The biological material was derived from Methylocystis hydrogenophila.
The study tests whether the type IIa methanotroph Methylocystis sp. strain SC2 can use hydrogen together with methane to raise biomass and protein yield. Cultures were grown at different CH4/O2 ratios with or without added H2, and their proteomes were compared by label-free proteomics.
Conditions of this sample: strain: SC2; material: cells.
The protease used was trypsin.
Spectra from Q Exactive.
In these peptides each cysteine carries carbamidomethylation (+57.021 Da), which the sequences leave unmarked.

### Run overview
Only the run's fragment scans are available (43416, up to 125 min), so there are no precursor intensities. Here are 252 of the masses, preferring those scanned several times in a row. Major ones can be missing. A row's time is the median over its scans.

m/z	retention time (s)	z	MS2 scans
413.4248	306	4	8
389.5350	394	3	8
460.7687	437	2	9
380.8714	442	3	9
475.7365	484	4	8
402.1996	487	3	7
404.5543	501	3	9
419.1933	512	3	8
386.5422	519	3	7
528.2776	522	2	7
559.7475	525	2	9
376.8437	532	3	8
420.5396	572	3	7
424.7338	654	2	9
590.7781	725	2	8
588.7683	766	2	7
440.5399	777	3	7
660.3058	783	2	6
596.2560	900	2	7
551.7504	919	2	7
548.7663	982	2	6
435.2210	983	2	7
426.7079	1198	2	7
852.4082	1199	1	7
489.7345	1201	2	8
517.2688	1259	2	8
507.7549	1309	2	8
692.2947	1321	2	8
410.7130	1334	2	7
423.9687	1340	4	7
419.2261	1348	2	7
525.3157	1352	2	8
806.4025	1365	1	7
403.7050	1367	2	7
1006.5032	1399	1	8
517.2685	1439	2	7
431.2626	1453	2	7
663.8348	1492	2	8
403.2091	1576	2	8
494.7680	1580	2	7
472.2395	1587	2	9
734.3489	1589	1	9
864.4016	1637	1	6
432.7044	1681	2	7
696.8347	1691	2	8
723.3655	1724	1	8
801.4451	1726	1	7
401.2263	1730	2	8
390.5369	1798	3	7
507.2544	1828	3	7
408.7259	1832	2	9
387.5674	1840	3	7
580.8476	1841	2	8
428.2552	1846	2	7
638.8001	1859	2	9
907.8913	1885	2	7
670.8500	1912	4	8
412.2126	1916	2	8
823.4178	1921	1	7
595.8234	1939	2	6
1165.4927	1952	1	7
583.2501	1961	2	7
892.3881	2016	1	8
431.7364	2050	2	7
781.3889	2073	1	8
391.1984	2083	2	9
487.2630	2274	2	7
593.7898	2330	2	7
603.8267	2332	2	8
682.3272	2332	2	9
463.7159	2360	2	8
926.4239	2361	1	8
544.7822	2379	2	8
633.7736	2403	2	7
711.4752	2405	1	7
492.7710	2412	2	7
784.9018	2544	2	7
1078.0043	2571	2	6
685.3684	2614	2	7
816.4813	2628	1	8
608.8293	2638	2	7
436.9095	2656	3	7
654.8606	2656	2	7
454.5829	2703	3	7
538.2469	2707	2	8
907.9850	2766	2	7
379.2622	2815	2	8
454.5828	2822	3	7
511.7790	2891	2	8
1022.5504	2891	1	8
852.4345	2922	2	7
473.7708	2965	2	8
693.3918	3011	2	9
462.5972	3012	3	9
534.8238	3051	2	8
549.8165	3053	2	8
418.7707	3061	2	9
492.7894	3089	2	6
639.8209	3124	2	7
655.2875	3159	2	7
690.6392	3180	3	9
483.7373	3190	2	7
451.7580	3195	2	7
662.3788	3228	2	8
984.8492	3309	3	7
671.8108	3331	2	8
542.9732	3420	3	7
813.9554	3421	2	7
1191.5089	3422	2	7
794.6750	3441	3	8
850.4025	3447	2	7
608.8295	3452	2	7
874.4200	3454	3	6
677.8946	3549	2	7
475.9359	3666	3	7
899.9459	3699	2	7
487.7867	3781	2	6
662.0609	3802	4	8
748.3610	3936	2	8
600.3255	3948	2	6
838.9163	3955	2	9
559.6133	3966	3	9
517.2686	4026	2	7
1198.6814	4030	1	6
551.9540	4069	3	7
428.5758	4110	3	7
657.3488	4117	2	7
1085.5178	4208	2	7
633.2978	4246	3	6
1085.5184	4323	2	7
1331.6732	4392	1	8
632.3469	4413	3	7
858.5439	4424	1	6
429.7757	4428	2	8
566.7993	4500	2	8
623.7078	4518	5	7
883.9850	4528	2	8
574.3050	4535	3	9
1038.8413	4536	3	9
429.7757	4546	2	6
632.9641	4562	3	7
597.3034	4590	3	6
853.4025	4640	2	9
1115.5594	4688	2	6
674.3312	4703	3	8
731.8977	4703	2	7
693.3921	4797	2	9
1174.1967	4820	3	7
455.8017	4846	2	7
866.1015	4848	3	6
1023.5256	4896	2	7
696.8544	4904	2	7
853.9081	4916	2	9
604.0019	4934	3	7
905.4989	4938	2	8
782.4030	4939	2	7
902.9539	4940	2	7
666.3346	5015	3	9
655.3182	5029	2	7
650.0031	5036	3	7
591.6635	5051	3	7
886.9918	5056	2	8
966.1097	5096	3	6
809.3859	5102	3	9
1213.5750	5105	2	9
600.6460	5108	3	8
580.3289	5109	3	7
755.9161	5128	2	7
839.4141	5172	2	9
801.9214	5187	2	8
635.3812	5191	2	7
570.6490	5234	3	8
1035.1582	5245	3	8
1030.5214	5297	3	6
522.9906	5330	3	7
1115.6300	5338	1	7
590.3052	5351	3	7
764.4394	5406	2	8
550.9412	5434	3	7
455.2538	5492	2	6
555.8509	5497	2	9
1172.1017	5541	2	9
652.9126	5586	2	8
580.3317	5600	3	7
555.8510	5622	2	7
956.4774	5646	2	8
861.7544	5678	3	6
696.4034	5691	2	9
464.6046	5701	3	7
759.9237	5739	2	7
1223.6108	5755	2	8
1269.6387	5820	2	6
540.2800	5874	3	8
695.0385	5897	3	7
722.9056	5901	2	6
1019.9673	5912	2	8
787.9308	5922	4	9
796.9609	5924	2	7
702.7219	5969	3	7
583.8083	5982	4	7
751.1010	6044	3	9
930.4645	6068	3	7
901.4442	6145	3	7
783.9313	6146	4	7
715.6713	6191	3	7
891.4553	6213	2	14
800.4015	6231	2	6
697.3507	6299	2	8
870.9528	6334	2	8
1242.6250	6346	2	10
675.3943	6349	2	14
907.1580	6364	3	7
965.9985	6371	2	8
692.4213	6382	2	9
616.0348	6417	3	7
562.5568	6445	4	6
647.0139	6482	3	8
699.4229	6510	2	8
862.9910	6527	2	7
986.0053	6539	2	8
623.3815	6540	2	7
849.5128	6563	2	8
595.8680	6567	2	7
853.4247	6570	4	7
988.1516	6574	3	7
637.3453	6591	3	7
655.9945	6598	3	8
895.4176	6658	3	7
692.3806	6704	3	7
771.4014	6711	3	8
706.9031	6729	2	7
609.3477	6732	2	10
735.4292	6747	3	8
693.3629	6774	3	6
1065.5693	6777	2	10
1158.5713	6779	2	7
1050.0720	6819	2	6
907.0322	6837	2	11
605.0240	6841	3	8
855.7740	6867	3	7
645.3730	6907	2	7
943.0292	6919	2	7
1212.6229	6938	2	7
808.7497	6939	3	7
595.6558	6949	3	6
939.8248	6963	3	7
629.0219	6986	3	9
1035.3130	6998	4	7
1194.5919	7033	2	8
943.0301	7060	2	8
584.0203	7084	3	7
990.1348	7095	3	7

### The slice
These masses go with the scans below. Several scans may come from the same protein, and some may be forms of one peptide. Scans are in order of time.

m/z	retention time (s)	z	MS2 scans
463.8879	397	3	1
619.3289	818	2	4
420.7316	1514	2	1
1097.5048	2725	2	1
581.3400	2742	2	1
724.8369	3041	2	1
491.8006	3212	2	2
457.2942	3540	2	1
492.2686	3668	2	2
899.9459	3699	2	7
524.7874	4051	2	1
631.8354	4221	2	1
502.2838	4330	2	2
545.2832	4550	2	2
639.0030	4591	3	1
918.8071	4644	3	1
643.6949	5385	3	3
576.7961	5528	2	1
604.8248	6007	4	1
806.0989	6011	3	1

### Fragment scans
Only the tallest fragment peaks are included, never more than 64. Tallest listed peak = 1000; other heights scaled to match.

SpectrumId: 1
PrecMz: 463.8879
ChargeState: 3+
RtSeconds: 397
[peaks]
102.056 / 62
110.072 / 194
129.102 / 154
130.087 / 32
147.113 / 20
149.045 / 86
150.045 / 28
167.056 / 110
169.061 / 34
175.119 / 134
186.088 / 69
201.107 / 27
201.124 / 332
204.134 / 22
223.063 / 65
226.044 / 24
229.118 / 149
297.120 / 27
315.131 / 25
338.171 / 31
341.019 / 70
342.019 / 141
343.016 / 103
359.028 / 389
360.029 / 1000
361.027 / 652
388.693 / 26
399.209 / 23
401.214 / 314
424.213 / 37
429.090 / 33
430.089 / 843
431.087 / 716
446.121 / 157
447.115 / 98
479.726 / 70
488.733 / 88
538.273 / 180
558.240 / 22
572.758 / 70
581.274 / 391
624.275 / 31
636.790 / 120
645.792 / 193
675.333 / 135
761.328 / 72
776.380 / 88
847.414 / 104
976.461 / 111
Labelled peaks:
* 175.119 = y1 +R
* 401.214 = y3 +PE
* 538.273 = y4 +H
* 675.333 = y5 +H
* 338.171 = y5++
* 776.380 = y6 +T
* 388.693 = y6++
* 847.414 = y7 +A
* 424.213 = y7++
* 976.461 = y8 +E
* 488.733 = y8++
* 581.274 = y10++ +GQ
* 645.792 = y11++ +E
* 229.118 = b2 +VE
* 479.726 = y8-H2O++
* 572.758 = y10-NH3++
* 636.790 = y11-H2O++
* 201.124 = a2
* 297.120 = int(EGQ-H2O)
* 315.131 = int(EGQ)
* 102.056 = imm(E)
* 110.072 = imm(H)
Suggested sequence: VEGQEATHHPER - very high
From: Aminoglycoside phosphotransferase family protein (F7D13_12180, A0ABX6EJF2, Methylocystis rosea)

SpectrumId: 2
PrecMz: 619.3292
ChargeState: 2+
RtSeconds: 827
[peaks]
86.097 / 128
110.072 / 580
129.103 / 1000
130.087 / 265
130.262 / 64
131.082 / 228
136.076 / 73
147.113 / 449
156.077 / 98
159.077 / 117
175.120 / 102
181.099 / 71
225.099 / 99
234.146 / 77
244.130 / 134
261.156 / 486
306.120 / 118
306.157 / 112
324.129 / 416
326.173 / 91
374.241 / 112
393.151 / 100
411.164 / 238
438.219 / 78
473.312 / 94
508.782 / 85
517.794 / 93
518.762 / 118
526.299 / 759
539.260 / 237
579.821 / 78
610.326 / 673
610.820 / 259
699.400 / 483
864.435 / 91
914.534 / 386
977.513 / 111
Labelled peaks: none made
Suggested sequence: no peptide assigned

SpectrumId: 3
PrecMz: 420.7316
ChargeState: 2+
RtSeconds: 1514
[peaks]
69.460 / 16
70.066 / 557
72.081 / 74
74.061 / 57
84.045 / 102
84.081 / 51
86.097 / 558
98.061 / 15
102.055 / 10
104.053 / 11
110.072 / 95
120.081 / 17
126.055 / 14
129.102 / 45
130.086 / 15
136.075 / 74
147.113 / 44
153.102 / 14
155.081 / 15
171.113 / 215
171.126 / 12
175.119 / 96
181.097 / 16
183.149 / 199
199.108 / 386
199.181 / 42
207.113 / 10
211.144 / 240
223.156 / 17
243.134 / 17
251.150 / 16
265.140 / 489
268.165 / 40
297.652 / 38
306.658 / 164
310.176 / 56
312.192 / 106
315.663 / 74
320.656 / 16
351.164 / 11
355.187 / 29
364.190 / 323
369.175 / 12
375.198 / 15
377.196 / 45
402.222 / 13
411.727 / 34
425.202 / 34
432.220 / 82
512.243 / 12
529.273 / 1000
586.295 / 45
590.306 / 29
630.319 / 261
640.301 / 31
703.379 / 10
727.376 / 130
Labelled peaks:
* 175.119 = y1 +R
* 375.198 = y3 +AE
* 432.220 = y4 +G
* 529.273 = y5 +P
* 265.140 = y5++
* 630.319 = y6 +T
* 315.663 = y6++
* 727.376 = y7 +P
* 364.190 = y7++
* 211.144 = b2 +LP
* 312.192 = b3 +T
* 512.243 = y5-NH3
* 306.658 = y6-H2O++
* 355.187 = y7-H2O++
* 183.149 = a2
* 411.727 = precursor-H2O++
* 155.081 = int(PG)
* 171.113 = int(PT-CO)
* 181.097 = int(PT-H2O)
* 199.108 = int(PT)
* 70.066 = imm(P)
* 74.061 = imm(T)
* 84.045 = imm(E-H2O)
* 86.097 = imm(L/I)
* 102.055 = imm(E)
Suggested sequence: LPTPGAER - very high
From: Pyridine nucleotide-disulfide oxidoreductase (EHO51_09135, A0A3G8M6R3, Methylocystis rosea)

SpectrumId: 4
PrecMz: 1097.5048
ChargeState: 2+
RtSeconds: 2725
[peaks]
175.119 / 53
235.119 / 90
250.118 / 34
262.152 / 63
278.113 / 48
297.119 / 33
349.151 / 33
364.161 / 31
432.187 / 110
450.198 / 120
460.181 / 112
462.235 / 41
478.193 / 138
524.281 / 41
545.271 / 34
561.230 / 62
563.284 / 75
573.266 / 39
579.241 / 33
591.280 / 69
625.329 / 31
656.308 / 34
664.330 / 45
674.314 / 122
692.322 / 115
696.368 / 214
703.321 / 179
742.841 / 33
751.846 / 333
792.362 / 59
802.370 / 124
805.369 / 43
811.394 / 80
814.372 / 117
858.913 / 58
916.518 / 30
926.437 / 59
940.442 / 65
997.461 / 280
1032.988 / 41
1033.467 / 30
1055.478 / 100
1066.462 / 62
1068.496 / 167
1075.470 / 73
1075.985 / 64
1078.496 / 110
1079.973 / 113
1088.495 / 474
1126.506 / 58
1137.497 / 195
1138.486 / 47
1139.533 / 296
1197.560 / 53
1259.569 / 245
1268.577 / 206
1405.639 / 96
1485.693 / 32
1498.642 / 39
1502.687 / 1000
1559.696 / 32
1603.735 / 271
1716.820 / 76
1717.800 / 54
Labelled peaks:
* 175.119 = y1 +R
* 262.152 = y2 +S
* 524.281 = y4 +YV
* 625.329 = y5 +T
* 696.368 = y6 +A
* 811.394 = y7 +D
* 940.442 = y8 +E
* 997.461 = y9 +G
* 1068.496 = y10 +A
* 1139.533 = y11 +A
* 1268.577 = y12 +E
* 1405.639 = y13 +H
* 703.321 = y13++
* 1502.687 = y14 +P
* 751.846 = y14++
* 1603.735 = y15 +T
* 802.370 = y15++
* 1716.820 = y16 +I
* 858.913 = y16++
* 1032.988 = y20++
* 478.193 = b5
* 591.280 = b6 +I
* 692.322 = b7 +T
* 926.437 = b9 +PH
* 1055.478 = b10 +E
* 1126.506 = b11 +A
* 1197.560 = b12 +A
* 1498.642 = b15 +GED
* 742.841 = y14-H2O++
* 297.119 = b4-H2O
* 460.181 = b5-H2O
* 573.266 = b6-H2O
* 674.314 = b7-H2O
* 450.198 = a5
* 563.284 = a6
* 664.330 = a7
* 1088.495 = precursor-H2O++
* 235.119 = int(PH)
* 278.113 = int(GGY)
* 349.151 = int(AGGY)
* 364.161 = int(PHE)
Suggested sequence: EAGGYITPHEAAGEDATYVSR - very high
From: Aspartate-semialdehyde dehydrogenase (asd, A0ABX6EF41, Methylocystis rosea)

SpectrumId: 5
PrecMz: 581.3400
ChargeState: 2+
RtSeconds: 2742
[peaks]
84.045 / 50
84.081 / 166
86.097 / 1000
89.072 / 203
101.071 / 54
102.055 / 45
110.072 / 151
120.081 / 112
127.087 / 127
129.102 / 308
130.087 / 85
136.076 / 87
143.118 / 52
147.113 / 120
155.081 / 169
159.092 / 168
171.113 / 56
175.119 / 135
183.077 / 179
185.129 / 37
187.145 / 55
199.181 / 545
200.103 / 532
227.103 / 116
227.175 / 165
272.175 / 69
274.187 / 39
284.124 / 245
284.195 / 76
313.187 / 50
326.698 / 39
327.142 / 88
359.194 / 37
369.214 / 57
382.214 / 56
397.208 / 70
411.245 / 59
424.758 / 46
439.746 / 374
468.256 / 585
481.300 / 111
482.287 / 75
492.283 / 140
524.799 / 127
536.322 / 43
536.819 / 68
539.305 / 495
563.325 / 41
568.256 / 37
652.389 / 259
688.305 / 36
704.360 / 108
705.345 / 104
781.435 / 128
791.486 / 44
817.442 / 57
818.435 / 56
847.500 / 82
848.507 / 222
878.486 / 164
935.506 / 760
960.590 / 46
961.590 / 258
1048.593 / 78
Labelled peaks:
* 175.119 = y1 +R
* 274.187 = y2 +V
* 411.245 = y3 +H
* 482.287 = y4 +A
* 539.305 = y5 +G
* 652.389 = y6 +I
* 326.698 = y6++
* 781.435 = y7 +E
* 878.486 = y8 +P
* 439.746 = y8++
* 935.506 = y9 +G
* 468.256 = y9++
* 1048.593 = y10 +L
* 524.799 = y10++
* 227.175 = b2 +IL
* 284.195 = b3 +G
* 382.214 = y7-H2O++
* 492.283 = b5-H2O
* 199.181 = a2
* 127.087 = int(GP-CO)
* 143.118 = int(LG-CO)
* 155.081 = int(GP)
* 171.113 = int(LG)
* 227.103 = int(PE)
* 284.124 = int(GPE)
* 397.208 = int(LGPE)
* 84.045 = imm(E-H2O)
* 86.097 = imm(L/I)
* 102.055 = imm(E)
* 110.072 = imm(H)
Suggested sequence: ILGPEIGAHVR - very high
From: Pyridine nucleotide-disulfide oxidoreductase (EHO51_09135, A0A3G8M6R3, Methylocystis rosea)

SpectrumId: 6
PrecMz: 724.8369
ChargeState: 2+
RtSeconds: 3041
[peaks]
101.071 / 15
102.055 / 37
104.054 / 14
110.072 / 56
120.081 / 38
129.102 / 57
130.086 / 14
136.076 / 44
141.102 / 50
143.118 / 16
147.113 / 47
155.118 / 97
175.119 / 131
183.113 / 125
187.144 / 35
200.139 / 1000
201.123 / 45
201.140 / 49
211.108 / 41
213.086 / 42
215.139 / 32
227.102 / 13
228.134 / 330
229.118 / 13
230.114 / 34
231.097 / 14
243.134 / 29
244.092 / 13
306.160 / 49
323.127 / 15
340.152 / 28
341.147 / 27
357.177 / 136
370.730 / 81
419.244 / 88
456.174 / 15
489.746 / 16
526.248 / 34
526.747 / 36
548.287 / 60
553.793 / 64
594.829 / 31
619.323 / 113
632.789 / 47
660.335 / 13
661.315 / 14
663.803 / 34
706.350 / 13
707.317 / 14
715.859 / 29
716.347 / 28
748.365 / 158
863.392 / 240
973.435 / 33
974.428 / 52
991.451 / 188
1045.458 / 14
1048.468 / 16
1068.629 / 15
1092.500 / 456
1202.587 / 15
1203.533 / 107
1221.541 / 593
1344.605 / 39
Labelled peaks:
* 175.119 = y1 +R
* 306.160 = y2 +M
* 419.244 = y3 +L
* 548.287 = y4 +E
* 619.323 = y5 +A
* 748.365 = y6 +E
* 863.392 = y7 +D
* 991.451 = y8 +Q
* 1092.500 = y9 +T
* 1221.541 = y10 +E
* 228.134 = b2 +NI
* 357.177 = b3 +E
* 973.435 = y8-H2O
* 974.428 = y8-NH3
* 1203.533 = y10-H2O
* 211.108 = b2-NH3
* 340.152 = b3-NH3
* 200.139 = a2
* 213.086 = int(ET-H2O)
* 215.139 = int(IE-CO)
* 230.114 = int(TQ)
* 231.097 = int(ET)
* 243.134 = int(IE)
* 244.092 = int(QD)
* 101.071 = imm(Q)
* 102.055 = imm(E)
* 104.054 = imm(M)
Suggested sequence: NIETQDEAELMR - very high
From: Bifunctional glutamine synthetase adenylyltransferase/adenylyl-removing enzyme (glnE, A0ABX6EHD3, Methylocystis rosea)

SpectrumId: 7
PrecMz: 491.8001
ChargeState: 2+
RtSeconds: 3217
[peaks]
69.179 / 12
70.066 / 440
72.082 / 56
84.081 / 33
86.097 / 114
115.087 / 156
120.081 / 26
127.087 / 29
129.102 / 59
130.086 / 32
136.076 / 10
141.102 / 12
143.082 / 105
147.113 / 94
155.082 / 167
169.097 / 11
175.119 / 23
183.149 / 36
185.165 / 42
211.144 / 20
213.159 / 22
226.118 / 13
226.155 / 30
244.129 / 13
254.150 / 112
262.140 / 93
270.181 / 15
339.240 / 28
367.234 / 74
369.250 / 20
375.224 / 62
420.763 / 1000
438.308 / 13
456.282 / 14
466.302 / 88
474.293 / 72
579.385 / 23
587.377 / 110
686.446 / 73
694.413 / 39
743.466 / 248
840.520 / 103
Labelled peaks:
* 147.113 = y1 +K
* 262.140 = y2 +D
* 375.224 = y3 +I
* 474.293 = y4 +V
* 587.377 = y5 +L
* 686.446 = y6 +V
* 743.466 = y7 +G
* 840.520 = y8 +P
* 420.763 = y8++
* 456.282 = y9++ +A
* 143.082 = b2 +AA
* 129.102 = y1-H2O
* 130.086 = y1-NH3
* 244.129 = y2-H2O
* 115.087 = a2
* 127.087 = int(PG-CO)
* 141.102 = int(AP-CO)
* 155.082 = int(PG)
* 169.097 = int(AP)
* 185.165 = int(VL-CO)
* 213.159 = int(VL)
* 226.118 = int(APG)
* 254.150 = int(PGV)
* 270.181 = int(GVL)
* 367.234 = int(PGVL)
* 369.250 = int(GVLV)
* 466.302 = int(PGVLV)
* 579.385 = int(PGVLVI)
* 70.066 = imm(P)
* 72.082 = imm(V)
* 84.081 = imm(K-NH3)
* 86.097 = imm(L/I)
Suggested sequence: AAPGVLVIDK - very high
From: Aspartate-semialdehyde dehydrogenase (asd, A0ABX6EF41, Methylocystis rosea)

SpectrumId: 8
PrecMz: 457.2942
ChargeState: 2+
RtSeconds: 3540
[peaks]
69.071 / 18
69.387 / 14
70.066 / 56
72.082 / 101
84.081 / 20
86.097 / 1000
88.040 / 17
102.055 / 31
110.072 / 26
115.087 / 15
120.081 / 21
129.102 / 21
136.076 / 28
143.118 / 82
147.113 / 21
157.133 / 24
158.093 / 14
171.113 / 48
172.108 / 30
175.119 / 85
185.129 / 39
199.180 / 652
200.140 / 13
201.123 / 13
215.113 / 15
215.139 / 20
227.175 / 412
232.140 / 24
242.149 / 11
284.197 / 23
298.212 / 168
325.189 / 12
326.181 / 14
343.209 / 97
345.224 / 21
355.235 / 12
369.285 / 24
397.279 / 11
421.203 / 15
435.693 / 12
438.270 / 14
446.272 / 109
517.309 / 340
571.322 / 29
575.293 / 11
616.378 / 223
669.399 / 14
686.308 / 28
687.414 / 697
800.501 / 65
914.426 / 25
Labelled peaks:
* 175.119 = y1 +R
* 232.140 = y2 +G
* 345.224 = y3 +I
* 446.272 = y4 +T
* 517.309 = y5 +A
* 616.378 = y6 +V
* 687.414 = y7 +A
* 800.501 = y8 +L
* 227.175 = b2 +LL
* 298.212 = b3 +A
* 397.279 = b4 +V
* 158.093 = y1-NH3
* 215.113 = y2-NH3
* 669.399 = y7-H2O
* 199.180 = a2
* 369.285 = a4
* 143.118 = int(AV-CO)
* 157.133 = int(LA-CO)
* 171.113 = int(AV)
* 185.129 = int(LA)
* 215.139 = int(TI)
* 242.149 = int(AVA)
* 284.197 = int(LAV)
* 355.235 = int(LAVA)
* 72.082 = imm(V)
* 86.097 = imm(L/I)
Suggested sequence: LLAVATIGR - very high
From: Pyridine nucleotide-disulfide oxidoreductase (EHO51_09135, A0A3G8M6R3, Methylocystis rosea)

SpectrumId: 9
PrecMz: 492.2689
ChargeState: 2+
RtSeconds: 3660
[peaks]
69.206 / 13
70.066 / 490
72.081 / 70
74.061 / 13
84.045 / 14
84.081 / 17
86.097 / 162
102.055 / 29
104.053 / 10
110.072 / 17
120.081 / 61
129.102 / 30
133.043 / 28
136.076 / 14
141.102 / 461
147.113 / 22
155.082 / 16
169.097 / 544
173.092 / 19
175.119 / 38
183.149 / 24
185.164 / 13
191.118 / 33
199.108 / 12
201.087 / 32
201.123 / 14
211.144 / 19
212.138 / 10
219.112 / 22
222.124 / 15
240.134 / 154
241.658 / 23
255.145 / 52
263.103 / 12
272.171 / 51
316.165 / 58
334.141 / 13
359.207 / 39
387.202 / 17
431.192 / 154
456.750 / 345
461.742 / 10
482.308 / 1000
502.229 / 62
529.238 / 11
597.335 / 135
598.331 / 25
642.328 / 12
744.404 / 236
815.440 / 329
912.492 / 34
Labelled peaks:
* 175.119 = y1 +R
* 272.171 = y2 +P
* 482.308 = y4 +PL
* 241.658 = y4++
* 597.335 = y5 +D
* 744.404 = y6 +F
* 815.440 = y7 +A
* 912.492 = y8 +P
* 456.750 = y8++
* 169.097 = b2 +AP
* 240.134 = b3 +A
* 387.202 = b4 +F
* 502.229 = b5 +D
* 255.145 = y2-NH3
* 222.124 = b3-H2O
* 141.102 = a2
* 212.138 = a3
* 359.207 = a4
* 183.149 = int(PL-CO)
* 191.118 = int(AF-CO)
* 211.144 = int(PL)
* 219.112 = int(AF)
* 263.103 = int(FD)
* 316.165 = int(PAF)
* 334.141 = int(AFD)
* 431.192 = int(PAFD)
* 70.066 = imm(P)
* 86.097 = imm(L/I)
* 120.081 = imm(F)
Suggested sequence: APAFDPLPR - very high
From: Pyridine nucleotide-disulfide oxidoreductase (EHO51_09135, A0A3G8M6R3, Methylocystis rosea)

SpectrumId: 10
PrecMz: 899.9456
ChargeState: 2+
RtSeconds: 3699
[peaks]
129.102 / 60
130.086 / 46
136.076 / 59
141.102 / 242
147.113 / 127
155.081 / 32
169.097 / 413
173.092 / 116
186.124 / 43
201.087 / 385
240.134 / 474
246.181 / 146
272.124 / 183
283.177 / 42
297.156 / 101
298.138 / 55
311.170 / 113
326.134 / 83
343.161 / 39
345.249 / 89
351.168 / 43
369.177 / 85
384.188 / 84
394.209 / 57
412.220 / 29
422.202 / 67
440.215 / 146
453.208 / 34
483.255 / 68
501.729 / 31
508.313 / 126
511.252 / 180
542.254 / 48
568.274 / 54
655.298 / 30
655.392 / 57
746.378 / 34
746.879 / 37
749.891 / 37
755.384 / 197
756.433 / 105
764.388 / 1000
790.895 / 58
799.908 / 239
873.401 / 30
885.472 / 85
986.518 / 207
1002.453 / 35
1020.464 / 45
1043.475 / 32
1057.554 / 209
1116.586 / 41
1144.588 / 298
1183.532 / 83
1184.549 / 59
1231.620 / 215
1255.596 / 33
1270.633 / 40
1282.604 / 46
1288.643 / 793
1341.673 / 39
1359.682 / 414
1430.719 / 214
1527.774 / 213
Labelled peaks: none made
Suggested sequence: not identified

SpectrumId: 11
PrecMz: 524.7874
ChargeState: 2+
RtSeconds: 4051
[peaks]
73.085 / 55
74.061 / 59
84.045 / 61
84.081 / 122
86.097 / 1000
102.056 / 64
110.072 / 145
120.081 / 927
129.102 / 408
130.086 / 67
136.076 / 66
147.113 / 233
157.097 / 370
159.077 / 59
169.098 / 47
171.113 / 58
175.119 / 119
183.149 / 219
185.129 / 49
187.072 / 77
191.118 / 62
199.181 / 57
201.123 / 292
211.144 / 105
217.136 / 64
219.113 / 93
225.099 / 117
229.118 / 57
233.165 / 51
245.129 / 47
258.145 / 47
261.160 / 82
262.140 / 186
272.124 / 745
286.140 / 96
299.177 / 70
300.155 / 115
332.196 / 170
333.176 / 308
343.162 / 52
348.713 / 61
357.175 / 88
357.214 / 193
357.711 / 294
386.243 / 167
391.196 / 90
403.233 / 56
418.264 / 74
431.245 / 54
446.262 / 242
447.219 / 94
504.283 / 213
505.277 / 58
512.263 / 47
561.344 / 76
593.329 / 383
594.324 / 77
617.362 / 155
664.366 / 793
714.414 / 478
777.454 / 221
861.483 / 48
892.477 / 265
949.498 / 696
Labelled peaks:
* 147.113 = y1 +K
* 262.140 = y2 +D
* 333.176 = y3 +A
* 446.262 = y4 +L
* 593.329 = y5 +F
* 664.366 = y6 +A
* 777.454 = y7 +I
* 892.477 = y8 +D
* 949.498 = y9 +G
* 157.097 = b2 +VG
* 272.124 = b3 +D
* 130.086 = y1-NH3
* 129.102 = a2
* 159.077 = int(AD-CO)
* 185.129 = int(IA)
* 187.072 = int(AD)
* 191.118 = int(AF-CO)
* 201.123 = int(DI-CO)
* 219.113 = int(AF)
* 229.118 = int(DI)
* 233.165 = int(FL-CO)
* 261.160 = int(FL)
* 286.140 = int(GDI)
* 300.155 = int(DIA)
* 332.196 = int(IAF)
* 357.175 = int(GDIA)
* 403.233 = int(AFLA)
* 84.081 = imm(K-NH3)
* 86.097 = imm(L/I)
* 120.081 = imm(F)
Suggested sequence: VGDIAFLADK - very high
From: DUF2948 family protein (F7D13_15040, A0ABX6EKI4, Methylocystis rosea)

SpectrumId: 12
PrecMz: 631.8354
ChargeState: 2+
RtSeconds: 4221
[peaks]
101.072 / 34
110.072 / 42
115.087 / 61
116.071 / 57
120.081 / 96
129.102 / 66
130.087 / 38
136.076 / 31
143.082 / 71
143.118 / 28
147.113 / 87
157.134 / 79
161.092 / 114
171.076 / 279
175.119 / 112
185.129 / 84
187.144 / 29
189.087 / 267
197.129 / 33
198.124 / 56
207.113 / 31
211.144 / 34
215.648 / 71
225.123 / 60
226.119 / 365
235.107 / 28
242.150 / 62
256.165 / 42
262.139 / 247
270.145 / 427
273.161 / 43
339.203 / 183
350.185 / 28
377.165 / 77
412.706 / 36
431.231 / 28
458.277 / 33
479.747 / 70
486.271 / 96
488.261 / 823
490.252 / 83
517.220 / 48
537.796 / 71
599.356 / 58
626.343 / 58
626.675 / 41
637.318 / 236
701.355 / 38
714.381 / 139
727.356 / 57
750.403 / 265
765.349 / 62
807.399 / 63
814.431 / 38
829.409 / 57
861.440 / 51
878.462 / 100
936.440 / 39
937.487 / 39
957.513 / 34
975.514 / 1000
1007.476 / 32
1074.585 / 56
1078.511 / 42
Labelled peaks:
* 147.113 = y1 +K
* 262.139 = y2 +D
* 377.165 = y3 +D
* 490.252 = y4 +I
* 637.318 = y5 +F
* 750.403 = y6 +I
* 878.462 = y7 +Q
* 975.514 = y8 +P
* 488.261 = y8++
* 1074.585 = y9 +V
* 537.796 = y9++
* 189.087 = b2 +ST
* 129.102 = y1-H2O
* 130.087 = y1-NH3
* 861.440 = y7-NH3
* 957.513 = y8-H2O
* 479.747 = y8-NH3++
* 171.076 = b2-H2O
* 270.145 = b3-H2O
* 161.092 = a2
* 197.129 = int(VP)
* 198.124 = int(PQ-CO)
* 226.119 = int(PQ)
* 242.150 = int(QI)
* 339.203 = int(PQI)
* 486.271 = int(PQIF)
* 599.356 = int(PQIFI)
* 714.381 = int(PQIFID)
* 101.072 = imm(Q)
* 120.081 = imm(F)
Suggested sequence: STVPQIFIDDK - very high
From: Glutaredoxin (grxC, A0ABX6EGK3, Methylocystis rosea)

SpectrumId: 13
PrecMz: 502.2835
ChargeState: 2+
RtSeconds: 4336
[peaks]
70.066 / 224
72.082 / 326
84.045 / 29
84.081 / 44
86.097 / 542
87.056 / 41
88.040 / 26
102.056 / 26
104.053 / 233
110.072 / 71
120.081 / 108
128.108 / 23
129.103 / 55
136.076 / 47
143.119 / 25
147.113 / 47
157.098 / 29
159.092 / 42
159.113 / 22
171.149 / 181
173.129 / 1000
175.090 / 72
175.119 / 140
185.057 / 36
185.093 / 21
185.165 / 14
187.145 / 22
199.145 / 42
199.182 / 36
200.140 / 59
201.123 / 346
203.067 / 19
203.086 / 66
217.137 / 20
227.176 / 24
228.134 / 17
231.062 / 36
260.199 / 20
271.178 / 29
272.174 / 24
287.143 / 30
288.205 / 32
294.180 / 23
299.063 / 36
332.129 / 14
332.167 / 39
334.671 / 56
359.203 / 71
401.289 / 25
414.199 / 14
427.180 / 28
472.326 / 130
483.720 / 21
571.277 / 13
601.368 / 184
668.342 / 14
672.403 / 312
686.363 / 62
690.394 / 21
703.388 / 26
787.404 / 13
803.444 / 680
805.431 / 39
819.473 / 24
Labelled peaks:
* 175.119 = y1 +R
* 288.205 = y2 +L
* 401.289 = y3 +L
* 472.326 = y4 +A
* 601.368 = y5 +E
* 672.403 = y6 +A
* 803.444 = y7 +M
* 201.123 = b2 +SI
* 332.167 = b3 +M
* 271.178 = y2-NH3
* 173.129 = a2
* 175.090 = int(MA-CO)
* 199.182 = int(LL-CO)
* 203.086 = int(MA)
* 227.176 = int(LL)
* 332.129 = int(MAE)
* 84.045 = imm(E-H2O)
* 86.097 = imm(L/I)
* 102.056 = imm(E)
* 104.053 = imm(M)
Suggested sequence: SIMAEALLR - very high
From: Arsenate reductase ArsC (EHO51_08715, A0A3G8M5Z4, Methylocystis rosea)

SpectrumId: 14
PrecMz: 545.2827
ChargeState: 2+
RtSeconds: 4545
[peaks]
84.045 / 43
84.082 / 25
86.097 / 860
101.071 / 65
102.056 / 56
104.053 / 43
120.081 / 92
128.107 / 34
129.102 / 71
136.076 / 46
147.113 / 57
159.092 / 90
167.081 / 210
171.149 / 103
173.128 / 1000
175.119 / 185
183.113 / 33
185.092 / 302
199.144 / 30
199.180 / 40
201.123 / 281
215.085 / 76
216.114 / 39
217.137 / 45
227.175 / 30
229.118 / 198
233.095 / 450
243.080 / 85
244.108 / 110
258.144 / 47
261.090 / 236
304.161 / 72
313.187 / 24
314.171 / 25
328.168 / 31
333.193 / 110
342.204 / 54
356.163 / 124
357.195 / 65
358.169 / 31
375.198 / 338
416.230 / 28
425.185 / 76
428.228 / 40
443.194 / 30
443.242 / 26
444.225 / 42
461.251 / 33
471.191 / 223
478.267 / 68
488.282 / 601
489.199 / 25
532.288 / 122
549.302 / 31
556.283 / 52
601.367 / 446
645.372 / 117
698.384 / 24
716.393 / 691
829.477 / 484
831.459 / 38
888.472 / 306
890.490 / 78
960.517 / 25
Labelled peaks:
* 175.119 = y1 +R
* 304.161 = y2 +E
* 375.198 = y3 +A
* 488.282 = y4 +L
* 601.367 = y5 +I
* 716.393 = y6 +D
* 829.477 = y7 +L
* 960.517 = y8 +M
* 261.090 = b2 +EM
* 489.199 = b4 +LD
* 358.169 = y3-NH3
* 698.384 = y6-H2O
* 243.080 = b2-H2O
* 356.163 = b3-H2O
* 471.191 = b4-H2O
* 102.056 = a1
* 233.095 = a2
* 199.180 = int(IL-CO)
* 227.175 = int(IL)
* 229.118 = int(LD)
* 314.171 = int(LAE)
* 342.204 = int(LDI)
* 84.045 = imm(E-H2O)
* 86.097 = imm(L/I)
* 104.053 = imm(M)
Suggested sequence: EMLDILAER - very high
From: Aspartate-semialdehyde dehydrogenase (asd, A0ABX6EF41, Methylocystis rosea)
Likely also present: TVGWIAQWK (2+), giving y1 147.113, b2 201.123, b3 258.144, y2 333.193, b4 444.225, y3 461.251, y4 532.288, y5 645.372, y7 888.472

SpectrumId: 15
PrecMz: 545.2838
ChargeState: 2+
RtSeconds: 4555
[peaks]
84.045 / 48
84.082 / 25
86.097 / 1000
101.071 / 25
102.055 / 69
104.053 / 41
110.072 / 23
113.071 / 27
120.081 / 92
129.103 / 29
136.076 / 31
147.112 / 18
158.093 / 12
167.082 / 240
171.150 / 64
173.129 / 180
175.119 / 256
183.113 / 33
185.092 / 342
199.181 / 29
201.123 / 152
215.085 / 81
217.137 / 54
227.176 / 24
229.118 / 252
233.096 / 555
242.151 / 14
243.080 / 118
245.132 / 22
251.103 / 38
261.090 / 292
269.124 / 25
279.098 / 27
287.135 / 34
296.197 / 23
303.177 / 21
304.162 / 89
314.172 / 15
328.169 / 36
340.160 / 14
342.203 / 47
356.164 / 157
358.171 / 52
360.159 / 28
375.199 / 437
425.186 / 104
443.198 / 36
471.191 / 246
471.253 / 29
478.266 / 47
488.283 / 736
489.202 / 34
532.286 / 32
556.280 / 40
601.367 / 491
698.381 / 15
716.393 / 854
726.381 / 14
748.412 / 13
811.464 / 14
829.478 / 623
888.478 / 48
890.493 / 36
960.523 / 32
Same precursor as scan 14 and at about the same time. The peaks in common include scan 14's y1, y2, y3, y4, y5, y6, y7 and y8.
Labelled peaks:
* 175.119 = y1 +R
* 304.162 = y2 +E
* 375.199 = y3 +A
* 488.283 = y4 +L
* 601.367 = y5 +I
* 716.393 = y6 +D
* 829.478 = y7 +L
* 960.523 = y8 +M
* 261.090 = b2 +EM
* 489.202 = b4 +LD
* 158.093 = y1-NH3
* 287.135 = y2-NH3
* 358.171 = y3-NH3
* 471.253 = y4-NH3
* 698.381 = y6-H2O
* 811.464 = y7-H2O
* 243.080 = b2-H2O
* 356.164 = b3-H2O
* 471.191 = b4-H2O
* 102.055 = a1
* 233.096 = a2
* 199.181 = int(IL-CO)
* 201.123 = int(LD-CO)
* 217.137 = int(ML-CO)
* 227.176 = int(IL)
* 229.118 = int(LD)
* 245.132 = int(ML)
* 314.172 = int(LAE)
* 342.203 = int(LDI)
* 360.159 = int(MLD)
* 84.045 = imm(E-H2O)
* 86.097 = imm(L/I)
* 104.053 = imm(M)
Suggested sequence: EMLDILAER - very high
From: Aspartate-semialdehyde dehydrogenase (asd, A0ABX6EF41, Methylocystis rosea)

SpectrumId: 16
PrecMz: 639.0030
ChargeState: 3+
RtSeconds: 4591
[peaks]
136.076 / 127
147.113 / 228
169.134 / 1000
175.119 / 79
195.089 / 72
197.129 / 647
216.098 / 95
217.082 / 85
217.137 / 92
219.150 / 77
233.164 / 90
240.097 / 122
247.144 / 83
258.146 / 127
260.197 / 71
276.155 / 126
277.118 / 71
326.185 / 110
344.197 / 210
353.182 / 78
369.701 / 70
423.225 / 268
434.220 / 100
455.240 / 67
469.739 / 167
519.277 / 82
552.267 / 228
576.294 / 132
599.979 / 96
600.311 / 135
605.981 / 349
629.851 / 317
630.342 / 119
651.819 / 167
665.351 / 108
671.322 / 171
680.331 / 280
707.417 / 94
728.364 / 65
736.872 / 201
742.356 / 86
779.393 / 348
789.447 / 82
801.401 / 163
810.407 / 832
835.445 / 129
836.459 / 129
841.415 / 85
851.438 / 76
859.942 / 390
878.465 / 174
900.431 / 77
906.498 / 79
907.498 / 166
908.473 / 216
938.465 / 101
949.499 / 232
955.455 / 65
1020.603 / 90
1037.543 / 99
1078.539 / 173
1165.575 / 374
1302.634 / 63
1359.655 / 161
Labelled peaks:
* 147.113 = y1 +K
* 276.155 = y2 +E
* 423.225 = y3 +F
* 552.267 = y4 +E
* 665.351 = y5 +I
* 779.393 = y6 +N
* 878.465 = y7 +V
* 949.499 = y8 +A
* 1078.539 = y9 +E
* 1165.575 = y10 +S
* 1302.634 = y11 +H
* 651.819 = y11++
* 1359.655 = y12 +G
* 680.331 = y12++
* 736.872 = y13++ +I
* 810.407 = y14++ +F
* 859.942 = y15++ +V
* 908.473 = y16++ +P
* 605.981 = y16+++
* 197.129 = b2 +VP
* 1037.543 = b10
* 519.277 = b10++
* 258.146 = y2-H2O
* 671.322 = y12-H2O++
* 728.364 = y13-NH3++
* 801.401 = y14-H2O++
* 169.134 = a2
* 195.089 = int(GH)
* 217.082 = int(SE)
* 219.150 = int(VF-CO)
* 247.144 = int(VF)
* 277.118 = int(EF)
* 344.197 = int(PVF)
* 455.240 = int(FIGH)
Suggested sequence: VPVFIGHSEAVNIEFEK - very high
From: Aspartate-semialdehyde dehydrogenase (asd, A0ABX6EF41, Methylocystis rosea)

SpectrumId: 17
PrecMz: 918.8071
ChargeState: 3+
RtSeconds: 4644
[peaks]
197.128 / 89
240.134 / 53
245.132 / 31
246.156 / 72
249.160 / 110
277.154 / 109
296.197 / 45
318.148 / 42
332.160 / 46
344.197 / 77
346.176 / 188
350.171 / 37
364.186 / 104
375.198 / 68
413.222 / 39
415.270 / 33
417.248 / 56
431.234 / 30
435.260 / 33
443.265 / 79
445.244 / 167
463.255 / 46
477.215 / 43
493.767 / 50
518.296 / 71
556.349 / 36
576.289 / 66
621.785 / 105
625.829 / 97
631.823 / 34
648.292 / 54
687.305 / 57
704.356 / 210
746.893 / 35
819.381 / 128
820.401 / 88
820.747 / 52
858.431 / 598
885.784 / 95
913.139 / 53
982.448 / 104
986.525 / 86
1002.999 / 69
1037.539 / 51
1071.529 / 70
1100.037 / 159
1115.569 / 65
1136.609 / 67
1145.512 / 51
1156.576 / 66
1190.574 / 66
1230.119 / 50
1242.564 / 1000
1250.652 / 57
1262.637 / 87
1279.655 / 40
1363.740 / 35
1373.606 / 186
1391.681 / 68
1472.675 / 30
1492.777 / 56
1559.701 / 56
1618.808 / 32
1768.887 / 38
Compared with scan 16, this peptide measures about 839.41 Da heavier. Shared peaks include that scan's b2 and b10. Shifted by that mass: scan 16's y1 to 986.525 (y9 here), y2 to 1115.569 (y10 here), y3 to 1262.637 (y11 here), y4 to 1391.681 (y12 here), y6 to 1618.808 (y14 here).
Labelled peaks:
* 246.156 = y2 +AR
* 375.198 = y3 +E
* 648.292 = y6 +SAD
* 858.431 = y8 +PI
* 986.525 = y9 +K
* 493.767 = y9++
* 1115.569 = y10 +E
* 1262.637 = y11 +F
* 631.823 = y11++
* 1391.681 = y12 +E
* 1618.808 = y14 +NI
* 1002.999 = y18++
* 1071.529 = y19++ +H
* 1100.037 = y20++ +G
* 1156.576 = y21++ +I
* 1230.119 = y22++ +F
* 1279.655 = y23++ +V
* 885.784 = y24+++ +P
* 197.128 = b2 +VP
* 296.197 = b3 +V
* 443.265 = b4 +F
* 556.349 = b5 +I
* 1037.539 = b10
* 1136.609 = b11 +V
* 1250.652 = b12 +N
* 625.829 = b12++
* 1363.740 = b13 +I
* 1492.777 = b14 +E
* 746.893 = b14++
* 1768.887 = b16 +FE
* 415.270 = a4
* 913.139 = precursor-NH3+++
* 344.197 = int(PVF)
* 417.248 = int(VFIG)
Suggested sequence: VPVFIGHSEAVNIEFEKPISADEAR - very high
From: Aspartate-semialdehyde dehydrogenase (asd, A0ABX6EF41, Methylocystis rosea)

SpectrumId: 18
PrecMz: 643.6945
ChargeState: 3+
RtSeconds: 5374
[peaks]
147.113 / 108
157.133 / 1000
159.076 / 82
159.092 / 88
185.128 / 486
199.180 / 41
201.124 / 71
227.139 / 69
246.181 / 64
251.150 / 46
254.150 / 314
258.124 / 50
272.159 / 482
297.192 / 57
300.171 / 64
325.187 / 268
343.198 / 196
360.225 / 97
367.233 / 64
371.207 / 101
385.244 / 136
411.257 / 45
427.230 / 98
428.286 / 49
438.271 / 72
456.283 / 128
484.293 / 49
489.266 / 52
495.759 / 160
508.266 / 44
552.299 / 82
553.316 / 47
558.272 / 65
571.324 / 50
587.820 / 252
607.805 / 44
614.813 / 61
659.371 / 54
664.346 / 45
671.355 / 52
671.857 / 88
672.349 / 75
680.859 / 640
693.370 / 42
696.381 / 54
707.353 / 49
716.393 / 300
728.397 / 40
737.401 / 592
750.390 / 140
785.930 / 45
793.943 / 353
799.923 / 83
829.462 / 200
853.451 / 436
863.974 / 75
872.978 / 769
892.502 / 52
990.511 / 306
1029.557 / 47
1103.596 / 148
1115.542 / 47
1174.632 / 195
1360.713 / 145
Labelled peaks: none made
Suggested sequence: unknown

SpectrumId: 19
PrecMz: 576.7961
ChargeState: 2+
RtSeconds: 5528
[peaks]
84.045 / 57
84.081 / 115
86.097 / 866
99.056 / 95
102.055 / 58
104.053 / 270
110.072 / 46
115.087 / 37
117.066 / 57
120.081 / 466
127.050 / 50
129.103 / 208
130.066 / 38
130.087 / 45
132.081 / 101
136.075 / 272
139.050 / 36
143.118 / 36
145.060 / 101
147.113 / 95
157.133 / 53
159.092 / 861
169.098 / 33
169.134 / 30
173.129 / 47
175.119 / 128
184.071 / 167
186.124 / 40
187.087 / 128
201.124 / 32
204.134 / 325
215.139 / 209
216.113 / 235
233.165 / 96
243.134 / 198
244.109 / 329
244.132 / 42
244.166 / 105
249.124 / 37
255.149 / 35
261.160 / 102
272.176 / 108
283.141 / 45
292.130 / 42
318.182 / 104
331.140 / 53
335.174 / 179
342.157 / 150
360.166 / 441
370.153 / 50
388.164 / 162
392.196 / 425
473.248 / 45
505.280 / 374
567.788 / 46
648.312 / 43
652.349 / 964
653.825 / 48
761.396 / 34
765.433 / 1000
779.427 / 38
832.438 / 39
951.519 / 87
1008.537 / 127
Labelled peaks:
* 147.113 = y1 +K
* 204.134 = y2 +G
* 335.174 = y3 +M
* 392.196 = y4 +G
* 505.280 = y5 +L
* 652.349 = y6 +F
* 765.433 = y7 +I
* 951.519 = y8 +W
* 1008.537 = y9 +G
* 145.060 = b2 +GS
* 388.164 = b4 +GW
* 648.312 = b6 +IF
* 761.396 = b7 +L
* 129.103 = y1-H2O
* 130.087 = y1-NH3
* 186.124 = y2-H2O
* 127.050 = b2-H2O
* 184.071 = b3-H2O
* 370.153 = b4-H2O
* 117.066 = a2
* 360.166 = a4
* 567.788 = precursor-H2O++
* 216.113 = int(GW-CO)
* 233.165 = int(IF-CO)
* 244.109 = int(GW)
* 261.160 = int(IF)
* 318.182 = int(FLG)
* 331.140 = int(SGW)
* 84.081 = imm(K-NH3)
* 86.097 = imm(L/I)
* 104.053 = imm(M)
* 120.081 = imm(F)
* 159.092 = imm(W)
Suggested sequence: GSGWIFLGMGK - very high
From: Bifunctional glutamine synthetase adenylyltransferase/adenylyl-removing enzyme (glnE, A0ABX6EHD3, Methylocystis rosea)

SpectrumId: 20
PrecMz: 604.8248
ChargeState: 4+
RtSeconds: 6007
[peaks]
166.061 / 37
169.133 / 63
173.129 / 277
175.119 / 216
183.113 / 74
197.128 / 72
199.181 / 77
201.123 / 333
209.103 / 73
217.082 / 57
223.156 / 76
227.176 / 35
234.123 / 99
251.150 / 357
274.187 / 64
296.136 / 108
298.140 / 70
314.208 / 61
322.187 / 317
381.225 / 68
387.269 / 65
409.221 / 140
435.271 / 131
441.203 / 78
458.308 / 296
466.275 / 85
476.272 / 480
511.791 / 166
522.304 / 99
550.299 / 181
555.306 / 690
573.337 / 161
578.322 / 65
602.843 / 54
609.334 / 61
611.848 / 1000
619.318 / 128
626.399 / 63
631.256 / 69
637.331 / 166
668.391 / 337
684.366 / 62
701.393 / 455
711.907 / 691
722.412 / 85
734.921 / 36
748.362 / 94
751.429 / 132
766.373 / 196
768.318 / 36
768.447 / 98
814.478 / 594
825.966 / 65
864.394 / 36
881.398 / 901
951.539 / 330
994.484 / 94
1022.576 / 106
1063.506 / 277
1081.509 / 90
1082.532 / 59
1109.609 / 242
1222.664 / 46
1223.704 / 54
Labelled peaks:
* 175.119 = y1 +R
* 274.187 = y2 +V
* 387.269 = y3 +L
* 458.308 = y4 +A
* 573.337 = y5 +D
* 701.393 = y6 +Q
* 814.478 = y7 +L
* 951.539 = y8 +H
* 476.272 = y8++
* 1022.576 = y9 +A
* 511.791 = y9++
* 1109.609 = y10 +S
* 555.306 = y10++
* 611.848 = y11++ +L
* 668.391 = y12++ +L
* 711.907 = y13++ +S
* 768.447 = y14++ +L
* 825.966 = y15++ +D
* 251.150 = b2 +LH
* 322.187 = b3 +A
* 435.271 = b4 +L
* 550.299 = b5 +D
* 637.331 = b6 +S
* 766.373 = b7 +E
* 881.398 = b8 +D
* 441.203 = b8++
* 994.484 = b9 +L
* 1081.509 = b10 +S
* 684.366 = y6-NH3
* 602.843 = y11-H2O++
* 619.318 = b6-H2O
* 748.362 = b7-H2O
* 1063.506 = b10-H2O
* 223.156 = a2
* 522.304 = a5
* 609.334 = a6
* 173.129 = int(LS-CO)
* 183.113 = int(LS-H2O)
* 199.181 = int(LL-CO)
* 201.123 = int(LS)
* 209.103 = int(HA)
* 217.082 = int(SE)
* 227.176 = int(LL)
* 296.136 = int(SAH)
* 314.208 = int(LSL)
* 409.221 = int(LSAH)
Suggested sequence: LHALDSEDLSLLSAHLQDALVR - very high
From: DUF2948 family protein (F7D13_15040, A0ABX6EKI4, Methylocystis rosea)

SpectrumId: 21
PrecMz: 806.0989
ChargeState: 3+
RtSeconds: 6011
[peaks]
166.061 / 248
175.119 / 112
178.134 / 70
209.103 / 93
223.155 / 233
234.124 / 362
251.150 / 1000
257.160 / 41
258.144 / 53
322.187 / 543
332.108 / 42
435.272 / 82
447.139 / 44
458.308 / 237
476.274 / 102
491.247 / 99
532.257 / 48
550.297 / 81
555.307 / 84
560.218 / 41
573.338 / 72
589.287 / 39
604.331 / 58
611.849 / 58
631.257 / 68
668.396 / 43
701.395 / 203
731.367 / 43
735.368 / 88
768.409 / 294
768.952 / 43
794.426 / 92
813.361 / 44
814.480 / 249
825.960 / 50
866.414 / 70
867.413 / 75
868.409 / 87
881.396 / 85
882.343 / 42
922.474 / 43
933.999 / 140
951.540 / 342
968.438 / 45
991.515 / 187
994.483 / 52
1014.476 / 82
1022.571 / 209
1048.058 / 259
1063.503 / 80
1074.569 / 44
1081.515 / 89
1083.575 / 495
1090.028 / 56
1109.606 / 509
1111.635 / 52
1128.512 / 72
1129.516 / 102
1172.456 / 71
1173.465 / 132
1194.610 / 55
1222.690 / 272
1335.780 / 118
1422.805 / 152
The same neutral mass as scan 20, in a different charge state and at about the same time. Shared peaks include scan 20's y8, y8++, y9, y10, y10++, y11++, y12++ and y15++.
Labelled peaks:
* 175.119 = y1 +R
* 458.308 = y4 +ALV
* 573.338 = y5 +D
* 701.395 = y6 +Q
* 814.480 = y7 +L
* 951.540 = y8 +H
* 476.274 = y8++
* 1022.571 = y9 +A
* 1109.606 = y10 +S
* 555.307 = y10++
* 1222.690 = y11 +L
* 611.849 = y11++
* 1335.780 = y12 +L
* 668.396 = y12++
* 1422.805 = y13 +S
* 825.960 = y15++ +DL
* 933.999 = y17++ +SE
* 991.515 = y18++ +D
* 1048.058 = y19++ +L
* 1083.575 = y20++ +A
* 768.409 = y21+++ +H
* 251.150 = b2 +LH
* 322.187 = b3 +A
* 435.272 = b4 +L
* 550.297 = b5 +D
* 881.396 = b8 +SED
* 994.483 = b9 +L
* 1081.515 = b10 +S
* 1194.610 = b11 +L
* 922.474 = b17++
* 257.160 = y2-NH3
* 1074.569 = y20-H2O++
* 1063.503 = b10-H2O
* 532.257 = b10-H2O++
* 223.155 = a2
* 209.103 = int(HA)
* 332.108 = int(DSE)
* 447.139 = int(DSED)
Suggested sequence: LHALDSEDLSLLSAHLQDALVR - very high
From: DUF2948 family protein (F7D13_15040, A0ABX6EKI4, Methylocystis rosea)
Likely also present: TPHDEWDYAGINFMMLSEQK (3+), giving y4 491.247, y5 604.331, y6 735.368, y7 866.414

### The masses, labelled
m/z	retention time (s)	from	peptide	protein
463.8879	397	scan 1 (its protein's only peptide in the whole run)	VEGQEATHHPER	Aminoglycoside phosphotransferase family protein (A0ABX6EJF2) (rests on one peptide)
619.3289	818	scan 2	not assigned	-
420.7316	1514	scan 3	LPTPGAER	Pyridine nucleotide-disulfide oxidoreductase (A0A3G8M6R3)
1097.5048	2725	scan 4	EAGGYITPHEAAGEDATYVSR	asd
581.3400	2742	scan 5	ILGPEIGAHVR	Pyridine nucleotide-disulfide oxidoreductase (A0A3G8M6R3)
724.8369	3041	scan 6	NIETQDEAELMR	glnE
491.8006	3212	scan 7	AAPGVLVIDK	asd
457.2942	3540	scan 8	LLAVATIGR	Pyridine nucleotide-disulfide oxidoreductase (A0A3G8M6R3)
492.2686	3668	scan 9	APAFDPLPR	Pyridine nucleotide-disulfide oxidoreductase (A0A3G8M6R3)
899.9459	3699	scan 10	not assigned	-
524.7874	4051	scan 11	VGDIAFLADK	DUF2948 family protein (A0ABX6EKI4)
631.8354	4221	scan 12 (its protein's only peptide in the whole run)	STVPQIFIDDK	grxC (rests on one peptide)
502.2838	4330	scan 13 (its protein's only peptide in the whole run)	SIMAEALLR	Arsenate reductase ArsC (A0A3G8M5Z4) (rests on one peptide)
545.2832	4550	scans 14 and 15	EMLDILAER	asd
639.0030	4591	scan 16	VPVFIGHSEAVNIEFEK	asd
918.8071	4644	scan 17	VPVFIGHSEAVNIEFEKPISADEAR	asd
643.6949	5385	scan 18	not assigned	-
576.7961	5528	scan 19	GSGWIFLGMGK	glnE
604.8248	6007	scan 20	LHALDSEDLSLLSAHLQDALVR	DUF2948 family protein (A0ABX6EKI4)
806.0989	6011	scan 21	LHALDSEDLSLLSAHLQDALVR	DUF2948 family protein (A0ABX6EKI4)

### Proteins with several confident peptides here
- Scans 3, 5, 8 and 9: 4 peptides of Pyridine nucleotide-disulfide oxidoreductase (EHO51_09135, A0A3G8M6R3, Methylocystis rosea). These scans cover residues 90-98, 241-248, 309-319 and 485-493 of its 517 residues.
- Scans 4, 7, 14, 15, 16 and 17: 5 peptides of Aspartate-semialdehyde dehydrogenase (asd, A0ABX6EF41, Methylocystis rosea). These scans cover residues 17-25, 236-260, 265-274 and 276-296 of its 344 residues.
- Scans 6 and 19: 2 peptides of Bifunctional glutamine synthetase adenylyltransferase/adenylyl-removing enzyme (glnE, A0ABX6EHD3, Methylocystis rosea). These scans cover residues 98-109 and 176-186 of its 985 residues.
- Scans 11, 20 and 21: 2 peptides of DUF2948 family protein (F7D13_15040, A0ABX6EKI4, Methylocystis rosea). These scans cover residues 14-45 of its 162 residues.